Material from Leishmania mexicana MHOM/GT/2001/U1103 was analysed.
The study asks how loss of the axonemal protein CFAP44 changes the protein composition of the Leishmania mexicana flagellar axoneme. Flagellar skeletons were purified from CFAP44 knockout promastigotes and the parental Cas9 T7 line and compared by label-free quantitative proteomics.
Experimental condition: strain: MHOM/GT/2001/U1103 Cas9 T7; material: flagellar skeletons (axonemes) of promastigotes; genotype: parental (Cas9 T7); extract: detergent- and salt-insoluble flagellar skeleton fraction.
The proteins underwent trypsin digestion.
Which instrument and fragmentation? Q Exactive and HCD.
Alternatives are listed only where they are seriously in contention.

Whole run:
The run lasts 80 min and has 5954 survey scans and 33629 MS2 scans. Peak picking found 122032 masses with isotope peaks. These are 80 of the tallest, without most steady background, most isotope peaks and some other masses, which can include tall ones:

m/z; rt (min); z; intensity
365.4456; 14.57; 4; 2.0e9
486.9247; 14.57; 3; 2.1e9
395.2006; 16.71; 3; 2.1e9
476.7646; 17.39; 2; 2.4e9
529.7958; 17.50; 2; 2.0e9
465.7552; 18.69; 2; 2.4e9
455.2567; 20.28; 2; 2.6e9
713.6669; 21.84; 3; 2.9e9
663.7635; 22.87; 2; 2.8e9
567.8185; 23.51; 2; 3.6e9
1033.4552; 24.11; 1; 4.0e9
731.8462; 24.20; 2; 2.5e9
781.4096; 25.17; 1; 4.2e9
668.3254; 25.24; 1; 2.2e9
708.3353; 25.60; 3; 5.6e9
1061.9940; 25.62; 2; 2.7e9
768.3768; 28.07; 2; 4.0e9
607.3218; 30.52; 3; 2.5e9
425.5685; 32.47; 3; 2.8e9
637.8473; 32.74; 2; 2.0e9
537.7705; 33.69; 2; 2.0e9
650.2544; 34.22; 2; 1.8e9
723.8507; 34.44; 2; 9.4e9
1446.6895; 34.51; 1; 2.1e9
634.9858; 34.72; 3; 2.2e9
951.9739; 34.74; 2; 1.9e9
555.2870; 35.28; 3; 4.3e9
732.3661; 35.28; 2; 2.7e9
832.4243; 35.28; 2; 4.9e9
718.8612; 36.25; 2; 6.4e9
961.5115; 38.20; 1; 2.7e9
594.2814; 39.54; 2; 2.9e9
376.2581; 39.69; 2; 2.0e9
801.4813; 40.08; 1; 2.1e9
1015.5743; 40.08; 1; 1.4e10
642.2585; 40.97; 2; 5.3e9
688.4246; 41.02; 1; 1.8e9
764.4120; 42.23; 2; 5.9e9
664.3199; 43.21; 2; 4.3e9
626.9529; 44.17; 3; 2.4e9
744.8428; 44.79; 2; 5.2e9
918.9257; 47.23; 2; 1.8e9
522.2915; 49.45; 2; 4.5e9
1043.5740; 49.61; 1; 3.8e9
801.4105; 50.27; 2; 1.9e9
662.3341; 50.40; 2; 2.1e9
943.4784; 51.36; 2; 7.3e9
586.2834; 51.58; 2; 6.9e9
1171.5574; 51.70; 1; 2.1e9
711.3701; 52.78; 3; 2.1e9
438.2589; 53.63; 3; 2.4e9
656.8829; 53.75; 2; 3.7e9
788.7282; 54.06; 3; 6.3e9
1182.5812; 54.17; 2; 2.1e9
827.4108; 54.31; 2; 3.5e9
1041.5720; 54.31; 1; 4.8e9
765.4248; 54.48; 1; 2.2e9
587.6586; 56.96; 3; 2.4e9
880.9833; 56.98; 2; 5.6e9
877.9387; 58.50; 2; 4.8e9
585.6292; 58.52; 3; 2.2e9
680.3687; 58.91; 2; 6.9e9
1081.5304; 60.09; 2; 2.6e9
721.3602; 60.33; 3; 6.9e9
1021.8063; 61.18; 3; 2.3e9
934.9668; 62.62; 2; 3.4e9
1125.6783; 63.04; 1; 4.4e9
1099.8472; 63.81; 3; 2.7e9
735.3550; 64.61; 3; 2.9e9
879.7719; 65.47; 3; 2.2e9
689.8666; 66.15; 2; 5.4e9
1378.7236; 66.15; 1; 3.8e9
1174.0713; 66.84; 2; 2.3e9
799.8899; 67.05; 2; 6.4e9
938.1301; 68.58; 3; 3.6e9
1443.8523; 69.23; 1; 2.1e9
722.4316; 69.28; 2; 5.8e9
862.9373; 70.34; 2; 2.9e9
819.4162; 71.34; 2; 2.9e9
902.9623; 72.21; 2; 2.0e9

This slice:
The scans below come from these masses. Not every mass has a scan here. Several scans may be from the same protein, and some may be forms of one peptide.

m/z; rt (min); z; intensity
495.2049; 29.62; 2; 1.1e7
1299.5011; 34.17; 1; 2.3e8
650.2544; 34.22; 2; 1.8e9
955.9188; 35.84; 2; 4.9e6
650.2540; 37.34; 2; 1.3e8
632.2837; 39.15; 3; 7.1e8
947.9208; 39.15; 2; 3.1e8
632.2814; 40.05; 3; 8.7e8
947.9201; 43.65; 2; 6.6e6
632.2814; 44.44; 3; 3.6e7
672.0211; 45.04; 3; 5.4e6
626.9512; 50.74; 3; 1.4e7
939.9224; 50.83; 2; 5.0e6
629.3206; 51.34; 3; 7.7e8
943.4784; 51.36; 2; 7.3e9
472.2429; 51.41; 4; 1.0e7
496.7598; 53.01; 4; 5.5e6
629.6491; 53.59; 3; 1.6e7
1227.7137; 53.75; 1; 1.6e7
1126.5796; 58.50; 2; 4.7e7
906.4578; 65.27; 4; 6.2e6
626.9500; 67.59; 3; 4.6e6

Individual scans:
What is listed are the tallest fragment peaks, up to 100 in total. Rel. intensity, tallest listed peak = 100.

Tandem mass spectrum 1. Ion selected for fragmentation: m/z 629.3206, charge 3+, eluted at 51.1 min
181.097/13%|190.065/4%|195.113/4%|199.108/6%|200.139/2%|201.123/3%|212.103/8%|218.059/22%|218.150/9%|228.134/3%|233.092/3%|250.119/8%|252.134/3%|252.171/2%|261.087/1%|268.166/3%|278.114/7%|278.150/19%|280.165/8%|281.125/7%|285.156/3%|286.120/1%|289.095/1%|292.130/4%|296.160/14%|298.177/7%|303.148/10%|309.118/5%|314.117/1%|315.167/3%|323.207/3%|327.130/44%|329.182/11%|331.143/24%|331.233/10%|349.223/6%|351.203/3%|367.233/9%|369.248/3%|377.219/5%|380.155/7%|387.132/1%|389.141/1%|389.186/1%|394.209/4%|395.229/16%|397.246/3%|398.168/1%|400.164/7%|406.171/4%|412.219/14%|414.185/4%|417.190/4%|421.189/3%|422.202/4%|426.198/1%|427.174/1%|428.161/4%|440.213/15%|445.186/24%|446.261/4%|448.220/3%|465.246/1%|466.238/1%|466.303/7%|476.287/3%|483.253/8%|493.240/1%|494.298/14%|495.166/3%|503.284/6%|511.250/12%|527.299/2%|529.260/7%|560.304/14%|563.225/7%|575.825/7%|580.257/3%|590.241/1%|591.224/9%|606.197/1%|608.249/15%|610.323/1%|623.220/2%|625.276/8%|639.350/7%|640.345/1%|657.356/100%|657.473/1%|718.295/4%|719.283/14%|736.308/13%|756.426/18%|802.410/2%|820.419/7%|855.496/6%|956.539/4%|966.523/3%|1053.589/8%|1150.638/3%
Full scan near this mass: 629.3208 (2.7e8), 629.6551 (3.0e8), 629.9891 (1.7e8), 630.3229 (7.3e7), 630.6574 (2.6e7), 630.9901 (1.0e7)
Best hit: C[+57.0215]GINYQPPTVVPGGDLAK, secure, 99%
Source protein: Tubulin alpha chain (LMXM_13_0280, E9AP62)
Ions assigned:
181.097 → int(PT-18)
190.065 → a2
195.113 → int(PP)
199.108 → int(PT)
200.139 → y2-18
201.123 → y2-17
212.103 → int(PGG)
218.059 → b2
218.150 → y2
228.134 → int(IN)
250.119 → int(NY-28)
278.114 → int(NY)
278.150 → int(PPT-18)
280.165 → int(PTV-18)
285.156 → int(GIN)
292.130 → int(YQ)
296.160 → int(PPT)
298.177 → int(PTV)
303.148 → a3
327.130 → int(PGGD)
329.182 → y7^2+
331.143 → b3
331.233 → y3
395.229 → int(PPTV)
397.246 → int(PTVV)
406.171 → int(NYQ)
417.190 → a4
427.174 → b4-18
428.161 → b4-17
440.213 → int(PGGDL)
445.186 → b4
446.261 → y4
448.220 → int(GINY)
494.298 → int(PPTVV)
503.284 → y5
511.250 → int(PGGDLA)
527.299 → y11^2+
560.304 → y6
575.825 → y12^2+
580.257 → a5
590.241 → b5-18
591.224 → b5-17
608.249 → b5
639.350 → y7-18
657.356 → y7
718.295 → b6-18
719.283 → b6-17
736.308 → b6
756.426 → y8
855.496 → y9
956.539 → y10
1053.589 → y11
1150.638 → y12

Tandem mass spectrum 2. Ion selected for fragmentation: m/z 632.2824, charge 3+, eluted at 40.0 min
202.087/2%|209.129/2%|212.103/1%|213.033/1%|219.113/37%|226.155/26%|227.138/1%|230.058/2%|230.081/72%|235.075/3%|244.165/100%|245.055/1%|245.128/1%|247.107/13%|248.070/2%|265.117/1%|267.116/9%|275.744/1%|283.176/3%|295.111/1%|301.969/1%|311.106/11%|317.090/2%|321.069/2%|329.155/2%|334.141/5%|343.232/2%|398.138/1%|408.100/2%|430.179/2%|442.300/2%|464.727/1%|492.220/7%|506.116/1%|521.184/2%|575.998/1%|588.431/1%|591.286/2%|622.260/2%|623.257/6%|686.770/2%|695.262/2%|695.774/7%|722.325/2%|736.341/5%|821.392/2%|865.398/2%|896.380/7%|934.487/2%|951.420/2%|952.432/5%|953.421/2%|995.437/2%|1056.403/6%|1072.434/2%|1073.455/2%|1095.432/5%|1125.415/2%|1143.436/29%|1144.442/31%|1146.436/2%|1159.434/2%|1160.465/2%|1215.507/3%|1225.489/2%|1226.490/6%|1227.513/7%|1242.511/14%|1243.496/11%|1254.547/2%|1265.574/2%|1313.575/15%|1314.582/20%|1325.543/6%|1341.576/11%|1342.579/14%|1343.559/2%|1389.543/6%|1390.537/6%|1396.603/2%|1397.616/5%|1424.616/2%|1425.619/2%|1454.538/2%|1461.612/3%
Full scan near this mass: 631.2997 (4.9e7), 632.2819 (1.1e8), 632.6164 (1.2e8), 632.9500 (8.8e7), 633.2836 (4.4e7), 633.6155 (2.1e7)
Best hit: YM[+15.9949]SC[+57.0215]C[+57.0215]LMYRGDVVPK, favoured, 75% or YMSC[+57.0215]C[+57.0215]LM[+15.9949]YRGDVVPK, outside chance, 15%
Source protein: Tubulin alpha chain (LMXM_13_0280, E9AP62)
Ions assigned under the best match:
226.155 → y2-18
227.138 → y2-17
244.165 → y2
247.107 → b2-64
311.106 → b2
334.141 → b3-64
343.232 → y3
398.138 → b3
442.300 → y4
1389.543 → b11-64
1390.537 → b11-64 isotope

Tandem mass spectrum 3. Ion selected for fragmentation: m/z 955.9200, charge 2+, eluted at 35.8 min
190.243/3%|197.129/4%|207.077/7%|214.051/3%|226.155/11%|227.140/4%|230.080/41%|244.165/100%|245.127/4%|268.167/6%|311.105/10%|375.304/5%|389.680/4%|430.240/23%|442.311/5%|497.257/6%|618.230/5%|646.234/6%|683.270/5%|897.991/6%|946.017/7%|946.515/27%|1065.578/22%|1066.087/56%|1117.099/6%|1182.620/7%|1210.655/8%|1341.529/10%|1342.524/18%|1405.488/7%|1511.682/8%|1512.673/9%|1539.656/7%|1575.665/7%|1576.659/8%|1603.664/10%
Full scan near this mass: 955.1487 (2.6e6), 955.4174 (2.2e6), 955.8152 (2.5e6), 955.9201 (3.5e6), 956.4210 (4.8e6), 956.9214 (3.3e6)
Best hit: YM[+15.9949]SC[+57.0215]C[+57.0215]LM[+15.9949]YRGDVVPK, uncertain, 60%
Source protein: Tubulin alpha chain (LMXM_13_0280, E9AP62), if the peptide is right
Ions assigned:
226.155 → y2-18
227.140 → y2-17
244.165 → y2
311.105 → b2
442.311 → y4
1603.664 → b13-64

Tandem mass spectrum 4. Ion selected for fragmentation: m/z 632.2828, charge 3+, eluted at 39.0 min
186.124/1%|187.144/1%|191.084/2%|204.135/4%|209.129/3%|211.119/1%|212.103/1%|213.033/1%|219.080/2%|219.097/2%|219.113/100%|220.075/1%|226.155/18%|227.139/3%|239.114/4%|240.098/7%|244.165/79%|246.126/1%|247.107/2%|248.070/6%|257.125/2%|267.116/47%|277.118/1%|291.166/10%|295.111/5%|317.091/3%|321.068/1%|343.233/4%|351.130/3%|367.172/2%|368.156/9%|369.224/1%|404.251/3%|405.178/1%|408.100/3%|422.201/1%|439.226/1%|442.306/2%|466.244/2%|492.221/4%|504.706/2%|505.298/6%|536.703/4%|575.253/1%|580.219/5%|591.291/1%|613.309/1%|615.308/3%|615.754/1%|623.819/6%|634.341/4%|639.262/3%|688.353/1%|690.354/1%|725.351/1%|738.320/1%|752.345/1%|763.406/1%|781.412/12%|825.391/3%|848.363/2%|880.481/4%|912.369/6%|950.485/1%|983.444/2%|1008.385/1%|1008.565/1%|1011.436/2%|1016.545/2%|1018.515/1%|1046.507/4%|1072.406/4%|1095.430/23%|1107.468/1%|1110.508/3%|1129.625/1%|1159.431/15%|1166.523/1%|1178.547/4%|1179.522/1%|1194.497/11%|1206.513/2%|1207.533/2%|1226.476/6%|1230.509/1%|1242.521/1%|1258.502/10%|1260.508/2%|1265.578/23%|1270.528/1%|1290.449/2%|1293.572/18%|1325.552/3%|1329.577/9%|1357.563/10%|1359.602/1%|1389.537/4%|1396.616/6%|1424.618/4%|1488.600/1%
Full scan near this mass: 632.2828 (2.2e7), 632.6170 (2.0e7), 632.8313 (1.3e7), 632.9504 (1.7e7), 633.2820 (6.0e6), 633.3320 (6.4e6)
Best hit: YMSC[+57.0215]C[+57.0215]LM[+15.9949]YRGDVVPK, probable, 90%
Source protein: Tubulin alpha chain (LMXM_13_0280, E9AP62)
Ions assigned:
226.155 → y2-18
227.139 → y2-17
244.165 → y2
267.116 → a2
295.111 → b2
343.233 → y3
408.100 → int(SC[+57.0215]C[+57.0215])
442.306 → y4
492.221 → int(YRGD)
1389.537 → b11-64
1488.600 → b12-64
Looks chimeric with: QQQVFETLSGK [z=2] - y2 204.135, b2 257.125, y3 291.166, y4 404.251, y5 505.298, y6 634.341, y7 781.412, y8 880.481

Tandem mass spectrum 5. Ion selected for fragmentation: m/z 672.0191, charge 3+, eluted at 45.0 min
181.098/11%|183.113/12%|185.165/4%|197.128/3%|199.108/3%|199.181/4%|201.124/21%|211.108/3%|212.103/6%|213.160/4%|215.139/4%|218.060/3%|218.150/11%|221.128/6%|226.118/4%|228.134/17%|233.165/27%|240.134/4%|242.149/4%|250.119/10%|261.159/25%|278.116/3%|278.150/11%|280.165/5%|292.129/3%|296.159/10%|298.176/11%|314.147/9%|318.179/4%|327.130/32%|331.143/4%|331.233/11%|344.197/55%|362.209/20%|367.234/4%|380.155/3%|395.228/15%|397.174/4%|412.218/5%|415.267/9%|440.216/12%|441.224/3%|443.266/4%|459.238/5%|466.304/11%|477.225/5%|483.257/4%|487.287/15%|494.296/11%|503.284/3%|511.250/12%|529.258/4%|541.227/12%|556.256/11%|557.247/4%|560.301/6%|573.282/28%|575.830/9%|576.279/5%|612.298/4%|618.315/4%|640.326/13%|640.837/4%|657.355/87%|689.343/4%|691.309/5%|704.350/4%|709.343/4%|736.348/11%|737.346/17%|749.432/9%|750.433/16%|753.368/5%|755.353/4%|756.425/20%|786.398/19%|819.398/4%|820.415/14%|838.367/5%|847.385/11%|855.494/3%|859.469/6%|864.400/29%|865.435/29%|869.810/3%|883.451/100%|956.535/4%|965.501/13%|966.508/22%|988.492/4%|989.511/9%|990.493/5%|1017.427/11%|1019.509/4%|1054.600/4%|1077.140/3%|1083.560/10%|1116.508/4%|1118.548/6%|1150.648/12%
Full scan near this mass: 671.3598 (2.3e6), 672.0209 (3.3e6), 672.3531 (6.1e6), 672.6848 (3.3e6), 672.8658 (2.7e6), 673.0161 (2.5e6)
Against scan 1, this peptide measures about 128.10 Da heavier. The peaks in common include that scan's y5, y6, y7, y8, y9, y10, y12 and y12^2+. Moved by the same mass: scan 1's b3 to 459.238 (b4 here), b4 to 573.282 (b5 here), b5 to 736.348 (b6 here), b6 to 864.400 (b7 here).
Best hit: KC[+57.0215]GINYQPPTVVPGGDLAK, secure, 99%
Source protein: Tubulin alpha chain (LMXM_13_0280, E9AP62)
Ions assigned:
201.124 → y2-17
212.103 → int(PGG)
218.150 → y2
278.150 → int(PPT-18)
280.165 → int(PTV-18)
296.159 → int(PPT)
298.176 → int(PTV)
327.130 → int(PGGD)
331.143 → int(C[+57.0215]GI)
331.233 → y3
395.228 → int(PPTV)
440.216 → int(PGGDL)
441.224 → b4-18
459.238 → b4
494.296 → int(PPTVV)
503.284 → y5
511.250 → int(PGGDLA)
556.256 → b5-17
560.301 → y6
573.282 → b5
575.830 → y12^2+
640.326 → y7-17
657.355 → y7
736.348 → b6
756.425 → y8
847.385 → b7-17
855.494 → y9
864.400 → b7
956.535 → y10
1150.648 → y12

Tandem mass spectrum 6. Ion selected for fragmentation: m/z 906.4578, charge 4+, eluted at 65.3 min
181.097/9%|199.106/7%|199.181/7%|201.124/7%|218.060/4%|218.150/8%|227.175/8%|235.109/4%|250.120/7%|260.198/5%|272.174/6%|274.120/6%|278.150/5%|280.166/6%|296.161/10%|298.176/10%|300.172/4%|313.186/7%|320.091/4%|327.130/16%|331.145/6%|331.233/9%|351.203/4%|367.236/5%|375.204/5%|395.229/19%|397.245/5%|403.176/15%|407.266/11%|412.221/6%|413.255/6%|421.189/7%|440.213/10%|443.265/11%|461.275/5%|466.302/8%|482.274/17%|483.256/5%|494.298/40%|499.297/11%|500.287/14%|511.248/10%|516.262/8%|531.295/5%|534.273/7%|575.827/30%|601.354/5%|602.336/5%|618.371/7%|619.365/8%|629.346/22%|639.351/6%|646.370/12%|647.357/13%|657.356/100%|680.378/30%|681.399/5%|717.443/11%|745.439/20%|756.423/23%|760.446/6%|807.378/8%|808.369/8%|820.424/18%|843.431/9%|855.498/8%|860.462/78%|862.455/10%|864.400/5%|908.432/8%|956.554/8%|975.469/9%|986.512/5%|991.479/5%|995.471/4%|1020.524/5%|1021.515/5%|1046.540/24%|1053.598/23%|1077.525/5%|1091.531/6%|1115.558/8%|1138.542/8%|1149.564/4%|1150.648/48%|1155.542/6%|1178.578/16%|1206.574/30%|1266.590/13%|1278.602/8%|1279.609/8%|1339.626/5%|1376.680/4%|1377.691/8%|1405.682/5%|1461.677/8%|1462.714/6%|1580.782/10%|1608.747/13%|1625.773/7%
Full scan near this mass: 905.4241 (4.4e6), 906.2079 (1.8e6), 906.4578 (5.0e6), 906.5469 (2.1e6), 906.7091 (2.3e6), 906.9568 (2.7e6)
Best hit: RTIQFVDWC[+57.0215]PTGFKC[+57.0215]GINYQPPTVVPGGDLAK via the M+1 peak, probable, 85% or RTIQFVDWC[+57.0215]PTGFKC[+57.0215]GIN[+0.9840]YQPPTVVPGGDLAK, outside chance, 10%
Source protein: Tubulin alpha chain (LMXM_13_0280, E9AP62)
Ions assigned under the best match:
181.097 → int(PT-18)
199.106 → int(PT)
201.124 → y2-17
218.060 → int(C[+57.0215]G)
218.150 → y2
278.150 → int(PPT-18)
280.166 → int(PTV-18)
296.161 → int(PPT)
298.176 → int(PTV)
327.130 → int(PGGD)
331.145 → int(C[+57.0215]GI)
331.233 → y3
375.204 → int(QFV)
395.229 → int(PPTV)
397.245 → int(PTVV)
440.213 → int(PGGDL)
482.274 → b4-17
494.298 → int(PPTVV)
499.297 → b4
511.248 → int(PGGDLA)
531.295 → int(PTGFK)
575.827 → y12^2+
618.371 → a5
629.346 → b5-17
639.351 → y7-18
646.370 → b5
657.356 → y7
717.443 → a6
745.439 → b6
756.423 → y8
843.431 → b7-17
855.498 → y9
860.462 → b7
956.554 → y10
1021.515 → b26^3+
1046.540 → b8
1053.598 → y11
1150.648 → y12
1178.578 → a9
1206.574 → b9
1279.609 → y24-18^2+
1461.677 → b12
1608.747 → b13

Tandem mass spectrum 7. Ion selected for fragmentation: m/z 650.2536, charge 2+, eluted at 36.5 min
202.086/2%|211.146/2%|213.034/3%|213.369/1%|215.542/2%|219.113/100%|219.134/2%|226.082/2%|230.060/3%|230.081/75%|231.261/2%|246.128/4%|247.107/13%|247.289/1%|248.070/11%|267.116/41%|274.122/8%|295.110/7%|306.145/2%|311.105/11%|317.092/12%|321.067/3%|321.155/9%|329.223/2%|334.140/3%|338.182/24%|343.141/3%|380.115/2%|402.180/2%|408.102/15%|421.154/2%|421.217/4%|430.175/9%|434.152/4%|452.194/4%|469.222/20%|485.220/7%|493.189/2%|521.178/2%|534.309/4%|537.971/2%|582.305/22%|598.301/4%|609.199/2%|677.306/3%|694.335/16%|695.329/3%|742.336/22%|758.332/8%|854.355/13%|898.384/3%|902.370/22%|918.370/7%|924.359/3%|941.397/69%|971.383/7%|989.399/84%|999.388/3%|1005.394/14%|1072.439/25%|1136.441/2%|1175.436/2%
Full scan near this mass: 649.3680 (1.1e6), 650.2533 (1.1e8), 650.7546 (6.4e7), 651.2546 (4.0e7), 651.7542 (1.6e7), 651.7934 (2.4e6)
Best hit: YM[+15.9949]SC[+57.0215]C[+57.0215]LMYR, secure, 99%
Source protein: Tubulin alpha chain (LMXM_13_0280, E9AP62)
Ions assigned:
247.107 → b2-64
311.105 → b2
321.155 → y2-17
334.140 → b3-64
338.182 → y2
408.102 → int(SC[+57.0215]C[+57.0215])
434.152 → int(C[+57.0215]C[+57.0215]L)
452.194 → y3-17
469.222 → y3
582.305 → y4
742.336 → y5
902.370 → y6
971.383 → y7-18
989.399 → y7
1072.439 → y8-64
1136.441 → y8

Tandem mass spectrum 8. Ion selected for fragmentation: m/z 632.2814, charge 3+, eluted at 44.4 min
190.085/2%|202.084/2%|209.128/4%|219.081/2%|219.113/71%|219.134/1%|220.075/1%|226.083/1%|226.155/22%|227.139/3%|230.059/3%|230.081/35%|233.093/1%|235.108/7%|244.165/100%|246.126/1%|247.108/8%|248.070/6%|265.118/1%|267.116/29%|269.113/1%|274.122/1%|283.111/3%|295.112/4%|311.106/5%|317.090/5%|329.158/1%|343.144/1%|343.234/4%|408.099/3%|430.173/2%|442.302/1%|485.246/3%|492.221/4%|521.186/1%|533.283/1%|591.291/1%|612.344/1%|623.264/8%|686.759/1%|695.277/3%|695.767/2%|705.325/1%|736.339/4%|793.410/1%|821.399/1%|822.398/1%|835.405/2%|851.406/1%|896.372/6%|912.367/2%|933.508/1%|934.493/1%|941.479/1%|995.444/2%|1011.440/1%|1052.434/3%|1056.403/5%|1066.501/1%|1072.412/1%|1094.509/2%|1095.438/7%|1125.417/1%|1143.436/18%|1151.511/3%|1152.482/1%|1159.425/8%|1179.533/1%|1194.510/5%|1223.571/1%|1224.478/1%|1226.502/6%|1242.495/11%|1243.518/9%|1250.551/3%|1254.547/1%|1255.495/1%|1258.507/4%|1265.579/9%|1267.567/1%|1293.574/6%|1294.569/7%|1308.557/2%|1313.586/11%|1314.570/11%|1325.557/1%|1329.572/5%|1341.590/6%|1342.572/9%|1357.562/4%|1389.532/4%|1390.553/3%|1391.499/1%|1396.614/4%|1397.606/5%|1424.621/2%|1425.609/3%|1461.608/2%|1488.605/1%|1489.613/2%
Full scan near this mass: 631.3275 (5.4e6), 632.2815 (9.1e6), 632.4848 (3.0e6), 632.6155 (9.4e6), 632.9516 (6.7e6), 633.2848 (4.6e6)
The same precursor as scan 4, but 5 min later. The peaks in common include scan 4's b2, y2, y3 and y4.
Best hit: YMSC[+57.0215]C[+57.0215]LM[+15.9949]YRGDVVPK, uncertain, 55% or YM[+15.9949]SC[+57.0215]C[+57.0215]LMYRGDVVPK, outside chance, 35%
Source protein: Tubulin alpha chain (LMXM_13_0280, E9AP62)
Ions assigned under the best match:
226.155 → y2-18
227.139 → y2-17
244.165 → y2
267.116 → a2
295.112 → b2
329.158 → int(RGD)
343.234 → y3
408.099 → int(SC[+57.0215]C[+57.0215])
442.302 → y4
492.221 → int(YRGD)
521.186 → int(SC[+57.0215]C[+57.0215]L)
933.508 → y8
1389.532 → b11-64
1488.605 → b12-64
1489.613 → b12-64 isotope

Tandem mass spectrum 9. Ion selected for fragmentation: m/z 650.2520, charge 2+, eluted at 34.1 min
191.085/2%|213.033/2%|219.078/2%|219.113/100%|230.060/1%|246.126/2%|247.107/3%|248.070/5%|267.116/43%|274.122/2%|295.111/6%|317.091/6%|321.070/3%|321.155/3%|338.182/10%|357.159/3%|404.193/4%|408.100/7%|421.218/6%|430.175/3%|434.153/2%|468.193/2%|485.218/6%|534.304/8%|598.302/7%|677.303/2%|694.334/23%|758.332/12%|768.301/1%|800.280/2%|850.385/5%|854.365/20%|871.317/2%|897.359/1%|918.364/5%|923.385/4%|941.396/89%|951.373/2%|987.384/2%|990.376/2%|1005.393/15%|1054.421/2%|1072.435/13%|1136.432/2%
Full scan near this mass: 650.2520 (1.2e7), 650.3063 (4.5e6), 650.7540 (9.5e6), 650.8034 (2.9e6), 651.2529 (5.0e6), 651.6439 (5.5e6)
Best hit: YMSC[+57.0215]C[+57.0215]LM[+15.9949]YR, secure, 99%
Source protein: Tubulin alpha chain (LMXM_13_0280, E9AP62)
Ions assigned:
267.116 → a2
295.111 → b2
321.155 → y2-17
338.182 → y2
408.100 → int(SC[+57.0215]C[+57.0215])
421.218 → y3-64
434.153 → int(C[+57.0215]C[+57.0215]L)
468.193 → y3-17
485.218 → y3
534.304 → y4-64
598.302 → y4
694.334 → y5-64
758.332 → y5
854.365 → y6-64
918.364 → y6
941.396 → y7-64
987.384 → y7-18
1005.393 → y7
1072.435 → y8-64
1136.432 → y8

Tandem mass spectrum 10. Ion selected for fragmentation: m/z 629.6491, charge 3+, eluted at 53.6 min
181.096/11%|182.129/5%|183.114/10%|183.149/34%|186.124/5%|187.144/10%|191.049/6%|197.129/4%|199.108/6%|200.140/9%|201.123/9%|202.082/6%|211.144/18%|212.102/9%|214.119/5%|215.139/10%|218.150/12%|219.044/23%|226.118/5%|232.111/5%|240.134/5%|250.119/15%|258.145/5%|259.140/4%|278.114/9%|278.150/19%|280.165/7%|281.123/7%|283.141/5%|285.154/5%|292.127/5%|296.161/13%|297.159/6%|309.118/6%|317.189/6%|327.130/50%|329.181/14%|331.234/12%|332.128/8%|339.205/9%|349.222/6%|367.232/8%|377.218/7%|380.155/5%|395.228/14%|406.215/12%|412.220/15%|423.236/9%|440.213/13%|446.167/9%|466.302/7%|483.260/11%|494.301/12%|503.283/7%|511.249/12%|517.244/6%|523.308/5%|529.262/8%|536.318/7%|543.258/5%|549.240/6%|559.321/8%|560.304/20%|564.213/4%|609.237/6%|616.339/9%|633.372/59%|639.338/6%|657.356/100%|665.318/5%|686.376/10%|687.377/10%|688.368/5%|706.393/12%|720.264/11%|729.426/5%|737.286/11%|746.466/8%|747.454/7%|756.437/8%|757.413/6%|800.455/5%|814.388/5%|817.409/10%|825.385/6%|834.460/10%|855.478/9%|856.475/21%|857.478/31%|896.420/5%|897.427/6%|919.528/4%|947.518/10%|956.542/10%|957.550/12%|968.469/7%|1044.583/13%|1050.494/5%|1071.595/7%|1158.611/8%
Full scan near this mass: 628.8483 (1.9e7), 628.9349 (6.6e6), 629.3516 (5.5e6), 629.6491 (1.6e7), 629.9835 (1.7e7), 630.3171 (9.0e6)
Best hit: C[+57.0215]GIN[+0.9840]YQPPTVVPGGDLAK, uncertain, 50%
Source protein: Tubulin alpha chain (LMXM_13_0280, E9AP62), if the peptide is right
Ions assigned:
200.140 → y2-18
201.123 → y2-17
212.102 → int(PGG)
218.150 → y2
278.150 → int(PPT-18)
296.161 → int(PPT)
327.130 → int(PGGD)
329.181 → y7^2+
331.234 → y3
395.228 → int(PPTV)
440.213 → int(PGGDL)
446.167 → b4
494.301 → int(PPTVV)
503.283 → y5
511.249 → int(PGGDLA)
560.304 → y6
609.237 → b5
639.338 → y7-18
657.356 → y7
720.264 → b6-17
737.286 → b6
956.542 → y10

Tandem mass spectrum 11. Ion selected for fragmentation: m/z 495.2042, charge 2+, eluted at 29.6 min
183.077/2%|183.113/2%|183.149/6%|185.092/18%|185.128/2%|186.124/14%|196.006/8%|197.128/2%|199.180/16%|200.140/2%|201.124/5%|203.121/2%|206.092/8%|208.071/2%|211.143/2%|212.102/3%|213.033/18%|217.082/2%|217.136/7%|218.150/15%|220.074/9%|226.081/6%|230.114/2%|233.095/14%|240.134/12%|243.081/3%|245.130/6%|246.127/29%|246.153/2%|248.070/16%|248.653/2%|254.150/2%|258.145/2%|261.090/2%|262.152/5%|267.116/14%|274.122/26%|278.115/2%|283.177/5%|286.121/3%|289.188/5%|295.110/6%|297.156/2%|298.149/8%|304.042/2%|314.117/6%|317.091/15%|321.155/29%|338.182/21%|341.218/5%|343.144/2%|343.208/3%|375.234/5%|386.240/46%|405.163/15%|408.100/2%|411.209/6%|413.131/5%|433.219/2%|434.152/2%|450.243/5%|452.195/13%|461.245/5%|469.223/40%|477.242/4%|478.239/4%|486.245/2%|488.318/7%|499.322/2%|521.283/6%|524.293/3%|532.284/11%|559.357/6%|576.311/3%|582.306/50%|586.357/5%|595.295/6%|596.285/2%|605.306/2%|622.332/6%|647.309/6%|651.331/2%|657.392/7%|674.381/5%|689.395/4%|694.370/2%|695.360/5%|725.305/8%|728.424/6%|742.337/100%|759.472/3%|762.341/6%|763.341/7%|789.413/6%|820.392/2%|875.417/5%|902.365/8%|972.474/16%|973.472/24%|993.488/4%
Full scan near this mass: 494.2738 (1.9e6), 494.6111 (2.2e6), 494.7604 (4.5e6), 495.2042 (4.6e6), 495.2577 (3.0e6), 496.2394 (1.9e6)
Relative to scan 7, this peptide measures about 310.10 Da lighter. Shared peaks include scan 7's y2, y3, y4, y5 and y6.
Best hit: SC[+57.0215]C[+57.0215]LMYR, secure, 98%
Source protein: Tubulin alpha chain (LMXM_13_0280, E9AP62)
Ions assigned:
220.074 → a2
248.070 → b2
321.155 → y2-17
338.182 → y2
405.163 → int(C[+57.0215]LM)
408.100 → b3
434.152 → int(C[+57.0215]C[+57.0215]L)
452.195 → y3-17
469.223 → y3
582.306 → y4
725.305 → y5-17
742.337 → y5
902.365 → y6

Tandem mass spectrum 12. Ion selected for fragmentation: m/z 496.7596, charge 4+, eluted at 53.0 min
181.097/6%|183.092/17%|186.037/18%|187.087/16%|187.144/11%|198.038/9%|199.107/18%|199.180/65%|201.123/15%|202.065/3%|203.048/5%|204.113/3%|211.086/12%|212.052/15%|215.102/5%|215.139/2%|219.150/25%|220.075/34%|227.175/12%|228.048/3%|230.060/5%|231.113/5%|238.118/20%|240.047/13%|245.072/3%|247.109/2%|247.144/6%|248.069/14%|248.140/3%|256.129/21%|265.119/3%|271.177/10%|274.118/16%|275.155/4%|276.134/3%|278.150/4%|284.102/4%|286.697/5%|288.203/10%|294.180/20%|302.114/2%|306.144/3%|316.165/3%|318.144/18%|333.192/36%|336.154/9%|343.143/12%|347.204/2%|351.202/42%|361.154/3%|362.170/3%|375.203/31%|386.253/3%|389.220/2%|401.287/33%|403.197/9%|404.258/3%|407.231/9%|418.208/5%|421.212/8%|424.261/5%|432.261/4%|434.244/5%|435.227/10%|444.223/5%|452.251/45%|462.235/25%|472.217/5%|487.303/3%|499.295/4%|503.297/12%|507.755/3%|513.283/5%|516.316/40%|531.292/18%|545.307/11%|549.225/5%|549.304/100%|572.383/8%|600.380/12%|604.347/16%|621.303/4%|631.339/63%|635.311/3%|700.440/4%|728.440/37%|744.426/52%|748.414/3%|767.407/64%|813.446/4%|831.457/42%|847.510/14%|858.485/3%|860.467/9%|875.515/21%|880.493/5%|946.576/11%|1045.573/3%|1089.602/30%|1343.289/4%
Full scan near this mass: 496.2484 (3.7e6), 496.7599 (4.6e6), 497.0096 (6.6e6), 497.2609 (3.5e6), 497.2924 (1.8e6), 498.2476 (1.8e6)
Best hit: TKRTIQFVDWC[+57.0215]PTGFK, secure, 99%
Source protein: Tubulin alpha chain (LMXM_13_0280, E9AP62)
Ions assigned:
238.118 → int(PTG-18)
256.129 → int(PTG)
275.155 → y5^2+
294.180 → y2
306.144 → int(TGF)
333.192 → y3-18
351.202 → y3
362.170 → int(FVD)
375.203 → int(QFV)
386.253 → b3
389.220 → int(IQF)
403.197 → int(PTGF)
434.244 → y4-18
435.227 → y4-17
452.251 → y4
487.303 → b4
531.292 → y5-18
545.307 → b9^2+
549.304 → y5
600.380 → b5
728.440 → b6
847.510 → a7
858.485 → b7-17
875.515 → b7
1089.602 → b9
Looks chimeric with: C[+57.0215]SLDDLLR [z=2] - b2 248.069, y2 288.203, b3 361.154, y3 401.287, y4 516.316, y5 631.339, y6 744.426, y7 831.457

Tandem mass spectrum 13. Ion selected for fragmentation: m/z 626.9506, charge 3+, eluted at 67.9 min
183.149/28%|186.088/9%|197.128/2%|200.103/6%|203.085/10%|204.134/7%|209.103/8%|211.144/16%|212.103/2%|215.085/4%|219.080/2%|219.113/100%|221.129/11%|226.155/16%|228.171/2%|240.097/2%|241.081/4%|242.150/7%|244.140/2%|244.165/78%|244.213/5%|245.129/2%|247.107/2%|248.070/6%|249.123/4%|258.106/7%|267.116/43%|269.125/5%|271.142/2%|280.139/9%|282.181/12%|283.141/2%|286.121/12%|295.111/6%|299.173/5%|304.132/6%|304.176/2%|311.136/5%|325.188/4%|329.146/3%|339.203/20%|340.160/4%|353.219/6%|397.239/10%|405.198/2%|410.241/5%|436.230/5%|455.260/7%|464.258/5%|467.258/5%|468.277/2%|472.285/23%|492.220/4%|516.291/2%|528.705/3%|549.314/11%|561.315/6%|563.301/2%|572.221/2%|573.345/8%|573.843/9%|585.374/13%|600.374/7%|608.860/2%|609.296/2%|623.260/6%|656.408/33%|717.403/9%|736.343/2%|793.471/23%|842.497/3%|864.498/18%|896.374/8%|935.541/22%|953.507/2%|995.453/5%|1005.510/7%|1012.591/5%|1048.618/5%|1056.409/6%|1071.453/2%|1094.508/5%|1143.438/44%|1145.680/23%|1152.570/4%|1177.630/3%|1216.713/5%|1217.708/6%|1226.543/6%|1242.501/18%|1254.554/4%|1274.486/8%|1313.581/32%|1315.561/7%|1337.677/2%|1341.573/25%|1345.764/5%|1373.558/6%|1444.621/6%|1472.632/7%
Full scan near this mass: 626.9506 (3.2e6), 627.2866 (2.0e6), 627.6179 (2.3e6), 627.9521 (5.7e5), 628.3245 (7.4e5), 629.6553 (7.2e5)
Against scan 9, this peptide measures about 579.34 Da heavier. Recurring here: scan 9's b2. Shifted by that mass: that scan's y4 to 1177.630 (y10 here), y5 to 1337.677 (y11 here).
Best hit: YMSC[+57.0215]C[+57.0215]LMYRGDVVPK, probable, 90%
Source protein: Tubulin alpha chain (LMXM_13_0280, E9AP62)
Ions assigned:
226.155 → y2-18
244.165 → y2
267.116 → a2
295.111 → b2
467.258 → y8^2+
1177.630 → y10
1337.677 → y11

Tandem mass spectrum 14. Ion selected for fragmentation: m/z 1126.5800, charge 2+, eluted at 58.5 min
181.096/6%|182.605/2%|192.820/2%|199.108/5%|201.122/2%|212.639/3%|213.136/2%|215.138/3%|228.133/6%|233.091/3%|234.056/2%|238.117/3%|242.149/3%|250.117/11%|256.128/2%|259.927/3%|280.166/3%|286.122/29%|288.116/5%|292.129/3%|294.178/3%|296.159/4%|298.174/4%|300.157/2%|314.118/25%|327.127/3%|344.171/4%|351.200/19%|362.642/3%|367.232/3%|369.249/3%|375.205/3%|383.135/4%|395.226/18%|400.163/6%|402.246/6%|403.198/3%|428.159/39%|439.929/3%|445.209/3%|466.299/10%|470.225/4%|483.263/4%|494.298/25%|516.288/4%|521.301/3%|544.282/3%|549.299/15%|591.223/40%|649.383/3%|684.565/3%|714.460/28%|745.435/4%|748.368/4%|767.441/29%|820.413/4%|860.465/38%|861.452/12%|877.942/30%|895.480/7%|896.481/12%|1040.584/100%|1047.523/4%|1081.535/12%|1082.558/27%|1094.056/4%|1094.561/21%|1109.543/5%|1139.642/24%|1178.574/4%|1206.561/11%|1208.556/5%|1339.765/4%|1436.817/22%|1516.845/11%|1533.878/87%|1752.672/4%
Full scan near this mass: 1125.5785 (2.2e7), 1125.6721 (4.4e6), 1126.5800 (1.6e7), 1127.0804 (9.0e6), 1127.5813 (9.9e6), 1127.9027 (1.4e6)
Best hit: C[+39.9949]GINYQPPTVVPGGDLAKVQR, favoured, 70%
Source protein: Tubulin alpha chain (LMXM_13_0280, E9AP62), if the peptide is right
Ions assigned:
181.096 → int(PT-18)
199.108 → int(PT)
201.122 → int(TV)
228.133 → int(IN)
280.166 → int(PTV-18)
286.122 → a3
292.129 → int(YQ)
296.159 → int(PPT)
298.174 → int(PTV)
300.157 → int(DLA)
314.118 → b3
327.127 → int(PGGD)
395.226 → int(PPTV)
400.163 → a4
402.246 → y3
428.159 → b4
494.298 → int(PPTVV)
591.223 → b5
714.460 → y6
767.441 → y15^2+
1040.584 → y10
1139.642 → y11
1339.765 → y13
1436.817 → y14
1516.845 → y15-17
1533.878 → y15

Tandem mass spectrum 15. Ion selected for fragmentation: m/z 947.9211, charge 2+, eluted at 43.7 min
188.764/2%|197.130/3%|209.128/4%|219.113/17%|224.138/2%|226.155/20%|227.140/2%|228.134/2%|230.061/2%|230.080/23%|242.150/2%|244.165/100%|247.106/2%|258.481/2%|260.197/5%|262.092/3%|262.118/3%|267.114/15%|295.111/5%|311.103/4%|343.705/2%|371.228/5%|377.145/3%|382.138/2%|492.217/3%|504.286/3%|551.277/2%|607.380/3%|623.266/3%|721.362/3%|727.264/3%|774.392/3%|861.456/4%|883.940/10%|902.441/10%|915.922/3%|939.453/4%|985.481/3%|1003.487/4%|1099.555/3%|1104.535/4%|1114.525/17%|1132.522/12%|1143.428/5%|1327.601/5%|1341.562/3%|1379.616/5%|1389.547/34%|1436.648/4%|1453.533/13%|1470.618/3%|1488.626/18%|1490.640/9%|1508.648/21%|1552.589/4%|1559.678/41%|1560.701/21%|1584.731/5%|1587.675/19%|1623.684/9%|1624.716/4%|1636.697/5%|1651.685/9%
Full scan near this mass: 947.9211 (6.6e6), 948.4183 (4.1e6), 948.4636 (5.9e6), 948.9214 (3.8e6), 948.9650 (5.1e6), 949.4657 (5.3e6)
Best hit: YMSC[+57.0215]C[+57.0215]LM[+15.9949]YRGDVVPK, uncertain, 50% or YM[+15.9949]SC[+57.0215]C[+57.0215]LMYRGDVVPK, uncertain, 40%
Source protein: Tubulin alpha chain (LMXM_13_0280, E9AP62)
Ions assigned under the best match:
226.155 → y2-18
227.140 → y2-17
244.165 → y2
267.114 → a2
295.111 → b2
382.138 → b3
492.217 → int(YRGD)
727.264 → b11^2+
915.922 → precursor-64^2+
1453.533 → b11
1552.589 → b12
1587.675 → b13-64
1623.684 → a13
1651.685 → b13

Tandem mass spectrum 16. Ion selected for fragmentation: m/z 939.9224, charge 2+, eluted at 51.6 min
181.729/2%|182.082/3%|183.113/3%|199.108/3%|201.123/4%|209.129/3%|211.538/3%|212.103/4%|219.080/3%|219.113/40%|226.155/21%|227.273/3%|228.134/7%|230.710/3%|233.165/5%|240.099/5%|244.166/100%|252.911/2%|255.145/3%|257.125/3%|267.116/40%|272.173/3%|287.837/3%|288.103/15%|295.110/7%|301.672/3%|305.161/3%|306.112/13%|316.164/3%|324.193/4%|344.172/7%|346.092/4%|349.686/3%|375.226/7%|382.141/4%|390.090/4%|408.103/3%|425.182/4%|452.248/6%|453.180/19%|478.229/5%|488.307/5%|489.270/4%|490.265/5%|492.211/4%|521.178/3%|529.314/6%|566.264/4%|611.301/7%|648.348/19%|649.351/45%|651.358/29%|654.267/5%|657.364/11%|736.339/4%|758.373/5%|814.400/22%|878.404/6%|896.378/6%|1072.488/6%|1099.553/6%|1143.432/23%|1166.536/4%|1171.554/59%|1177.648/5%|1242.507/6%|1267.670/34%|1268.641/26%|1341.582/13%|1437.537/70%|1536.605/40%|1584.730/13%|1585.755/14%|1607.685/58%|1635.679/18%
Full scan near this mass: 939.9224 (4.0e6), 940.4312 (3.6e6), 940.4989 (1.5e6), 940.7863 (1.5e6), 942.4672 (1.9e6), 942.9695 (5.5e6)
The same neutral mass as scan 13, in a different charge state, but 16 min earlier. The peaks in common include scan 13's b2, y2 and y10.
Best hit: YMSC[+57.0215]C[+57.0215]LMYRGDVVPK, probable, 90%
Source protein: Tubulin alpha chain (LMXM_13_0280, E9AP62)
Ions assigned:
226.155 → y2-18
244.166 → y2
267.116 → a2
295.110 → b2
382.141 → b3
390.090 → int(SC[+57.0215]C[+57.0215]-18)
408.103 → int(SC[+57.0215]C[+57.0215])
1177.648 → y10
1437.537 → b11
1536.605 → b12
1584.730 → y13
1607.685 → a13
1635.679 → b13

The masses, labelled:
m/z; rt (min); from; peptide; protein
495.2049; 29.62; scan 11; SC[+57.0215]C[+57.0215]LMYR; Tubulin alpha chain (E9AP62)
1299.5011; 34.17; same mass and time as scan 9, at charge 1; YMSC[+57.0215]C[+57.0215]LM[+15.9949]YR; Tubulin alpha chain (E9AP62)
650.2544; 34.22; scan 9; YMSC[+57.0215]C[+57.0215]LM[+15.9949]YR; Tubulin alpha chain (E9AP62)
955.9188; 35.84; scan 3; YM[+15.9949]SC[+57.0215]C[+57.0215]LM[+15.9949]YRGDVVPK (uncertain); Tubulin alpha chain (E9AP62), if the peptide is right
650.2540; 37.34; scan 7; YM[+15.9949]SC[+57.0215]C[+57.0215]LMYR; Tubulin alpha chain (E9AP62)
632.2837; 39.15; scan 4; YMSC[+57.0215]C[+57.0215]LM[+15.9949]YRGDVVPK; Tubulin alpha chain (E9AP62)
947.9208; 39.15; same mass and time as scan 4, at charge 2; YMSC[+57.0215]C[+57.0215]LM[+15.9949]YRGDVVPK; Tubulin alpha chain (E9AP62)
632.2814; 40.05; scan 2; YM[+15.9949]SC[+57.0215]C[+57.0215]LMYRGDVVPK (site uncertain); Tubulin alpha chain (E9AP62)
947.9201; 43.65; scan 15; YMSC[+57.0215]C[+57.0215]LM[+15.9949]YRGDVVPK (site uncertain); Tubulin alpha chain (E9AP62)
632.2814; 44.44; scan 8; YMSC[+57.0215]C[+57.0215]LM[+15.9949]YRGDVVPK (site uncertain); Tubulin alpha chain (E9AP62)
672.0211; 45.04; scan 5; KC[+57.0215]GINYQPPTVVPGGDLAK; Tubulin alpha chain (E9AP62)
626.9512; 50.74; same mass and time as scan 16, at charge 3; YMSC[+57.0215]C[+57.0215]LMYRGDVVPK; Tubulin alpha chain (E9AP62)
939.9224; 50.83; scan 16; YMSC[+57.0215]C[+57.0215]LMYRGDVVPK; Tubulin alpha chain (E9AP62)
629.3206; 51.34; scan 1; C[+57.0215]GINYQPPTVVPGGDLAK; Tubulin alpha chain (E9AP62)
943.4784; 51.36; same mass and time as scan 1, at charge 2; C[+57.0215]GINYQPPTVVPGGDLAK; Tubulin alpha chain (E9AP62)
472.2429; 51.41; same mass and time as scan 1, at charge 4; C[+57.0215]GINYQPPTVVPGGDLAK; Tubulin alpha chain (E9AP62)
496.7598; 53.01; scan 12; TKRTIQFVDWC[+57.0215]PTGFK; Tubulin alpha chain (E9AP62)
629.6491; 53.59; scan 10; C[+57.0215]GIN[+0.9840]YQPPTVVPGGDLAK (only a guess); Tubulin alpha chain (E9AP62), if the peptide is right
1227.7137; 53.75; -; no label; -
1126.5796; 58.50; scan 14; C[+39.9949]GINYQPPTVVPGGDLAKVQR (uncertain); Tubulin alpha chain (E9AP62), if the peptide is right
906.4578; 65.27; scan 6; RTIQFVDWC[+57.0215]PTGFKC[+57.0215]GINYQPPTVVPGGDLAK via the M+1 peak; Tubulin alpha chain (E9AP62)
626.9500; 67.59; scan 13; YMSC[+57.0215]C[+57.0215]LMYRGDVVPK; Tubulin alpha chain (E9AP62)

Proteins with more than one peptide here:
- Scans 1, 2, 4, 5, 6, 7, 8, 9, 11, 12, 13, 15 and 16: 7 peptides of Tubulin alpha chain (LMXM_13_0280, E9AP62). These scans cover residues 409-423 and 434-467 of its 548 residues. Scans 3, 10 and 14 may belong here too.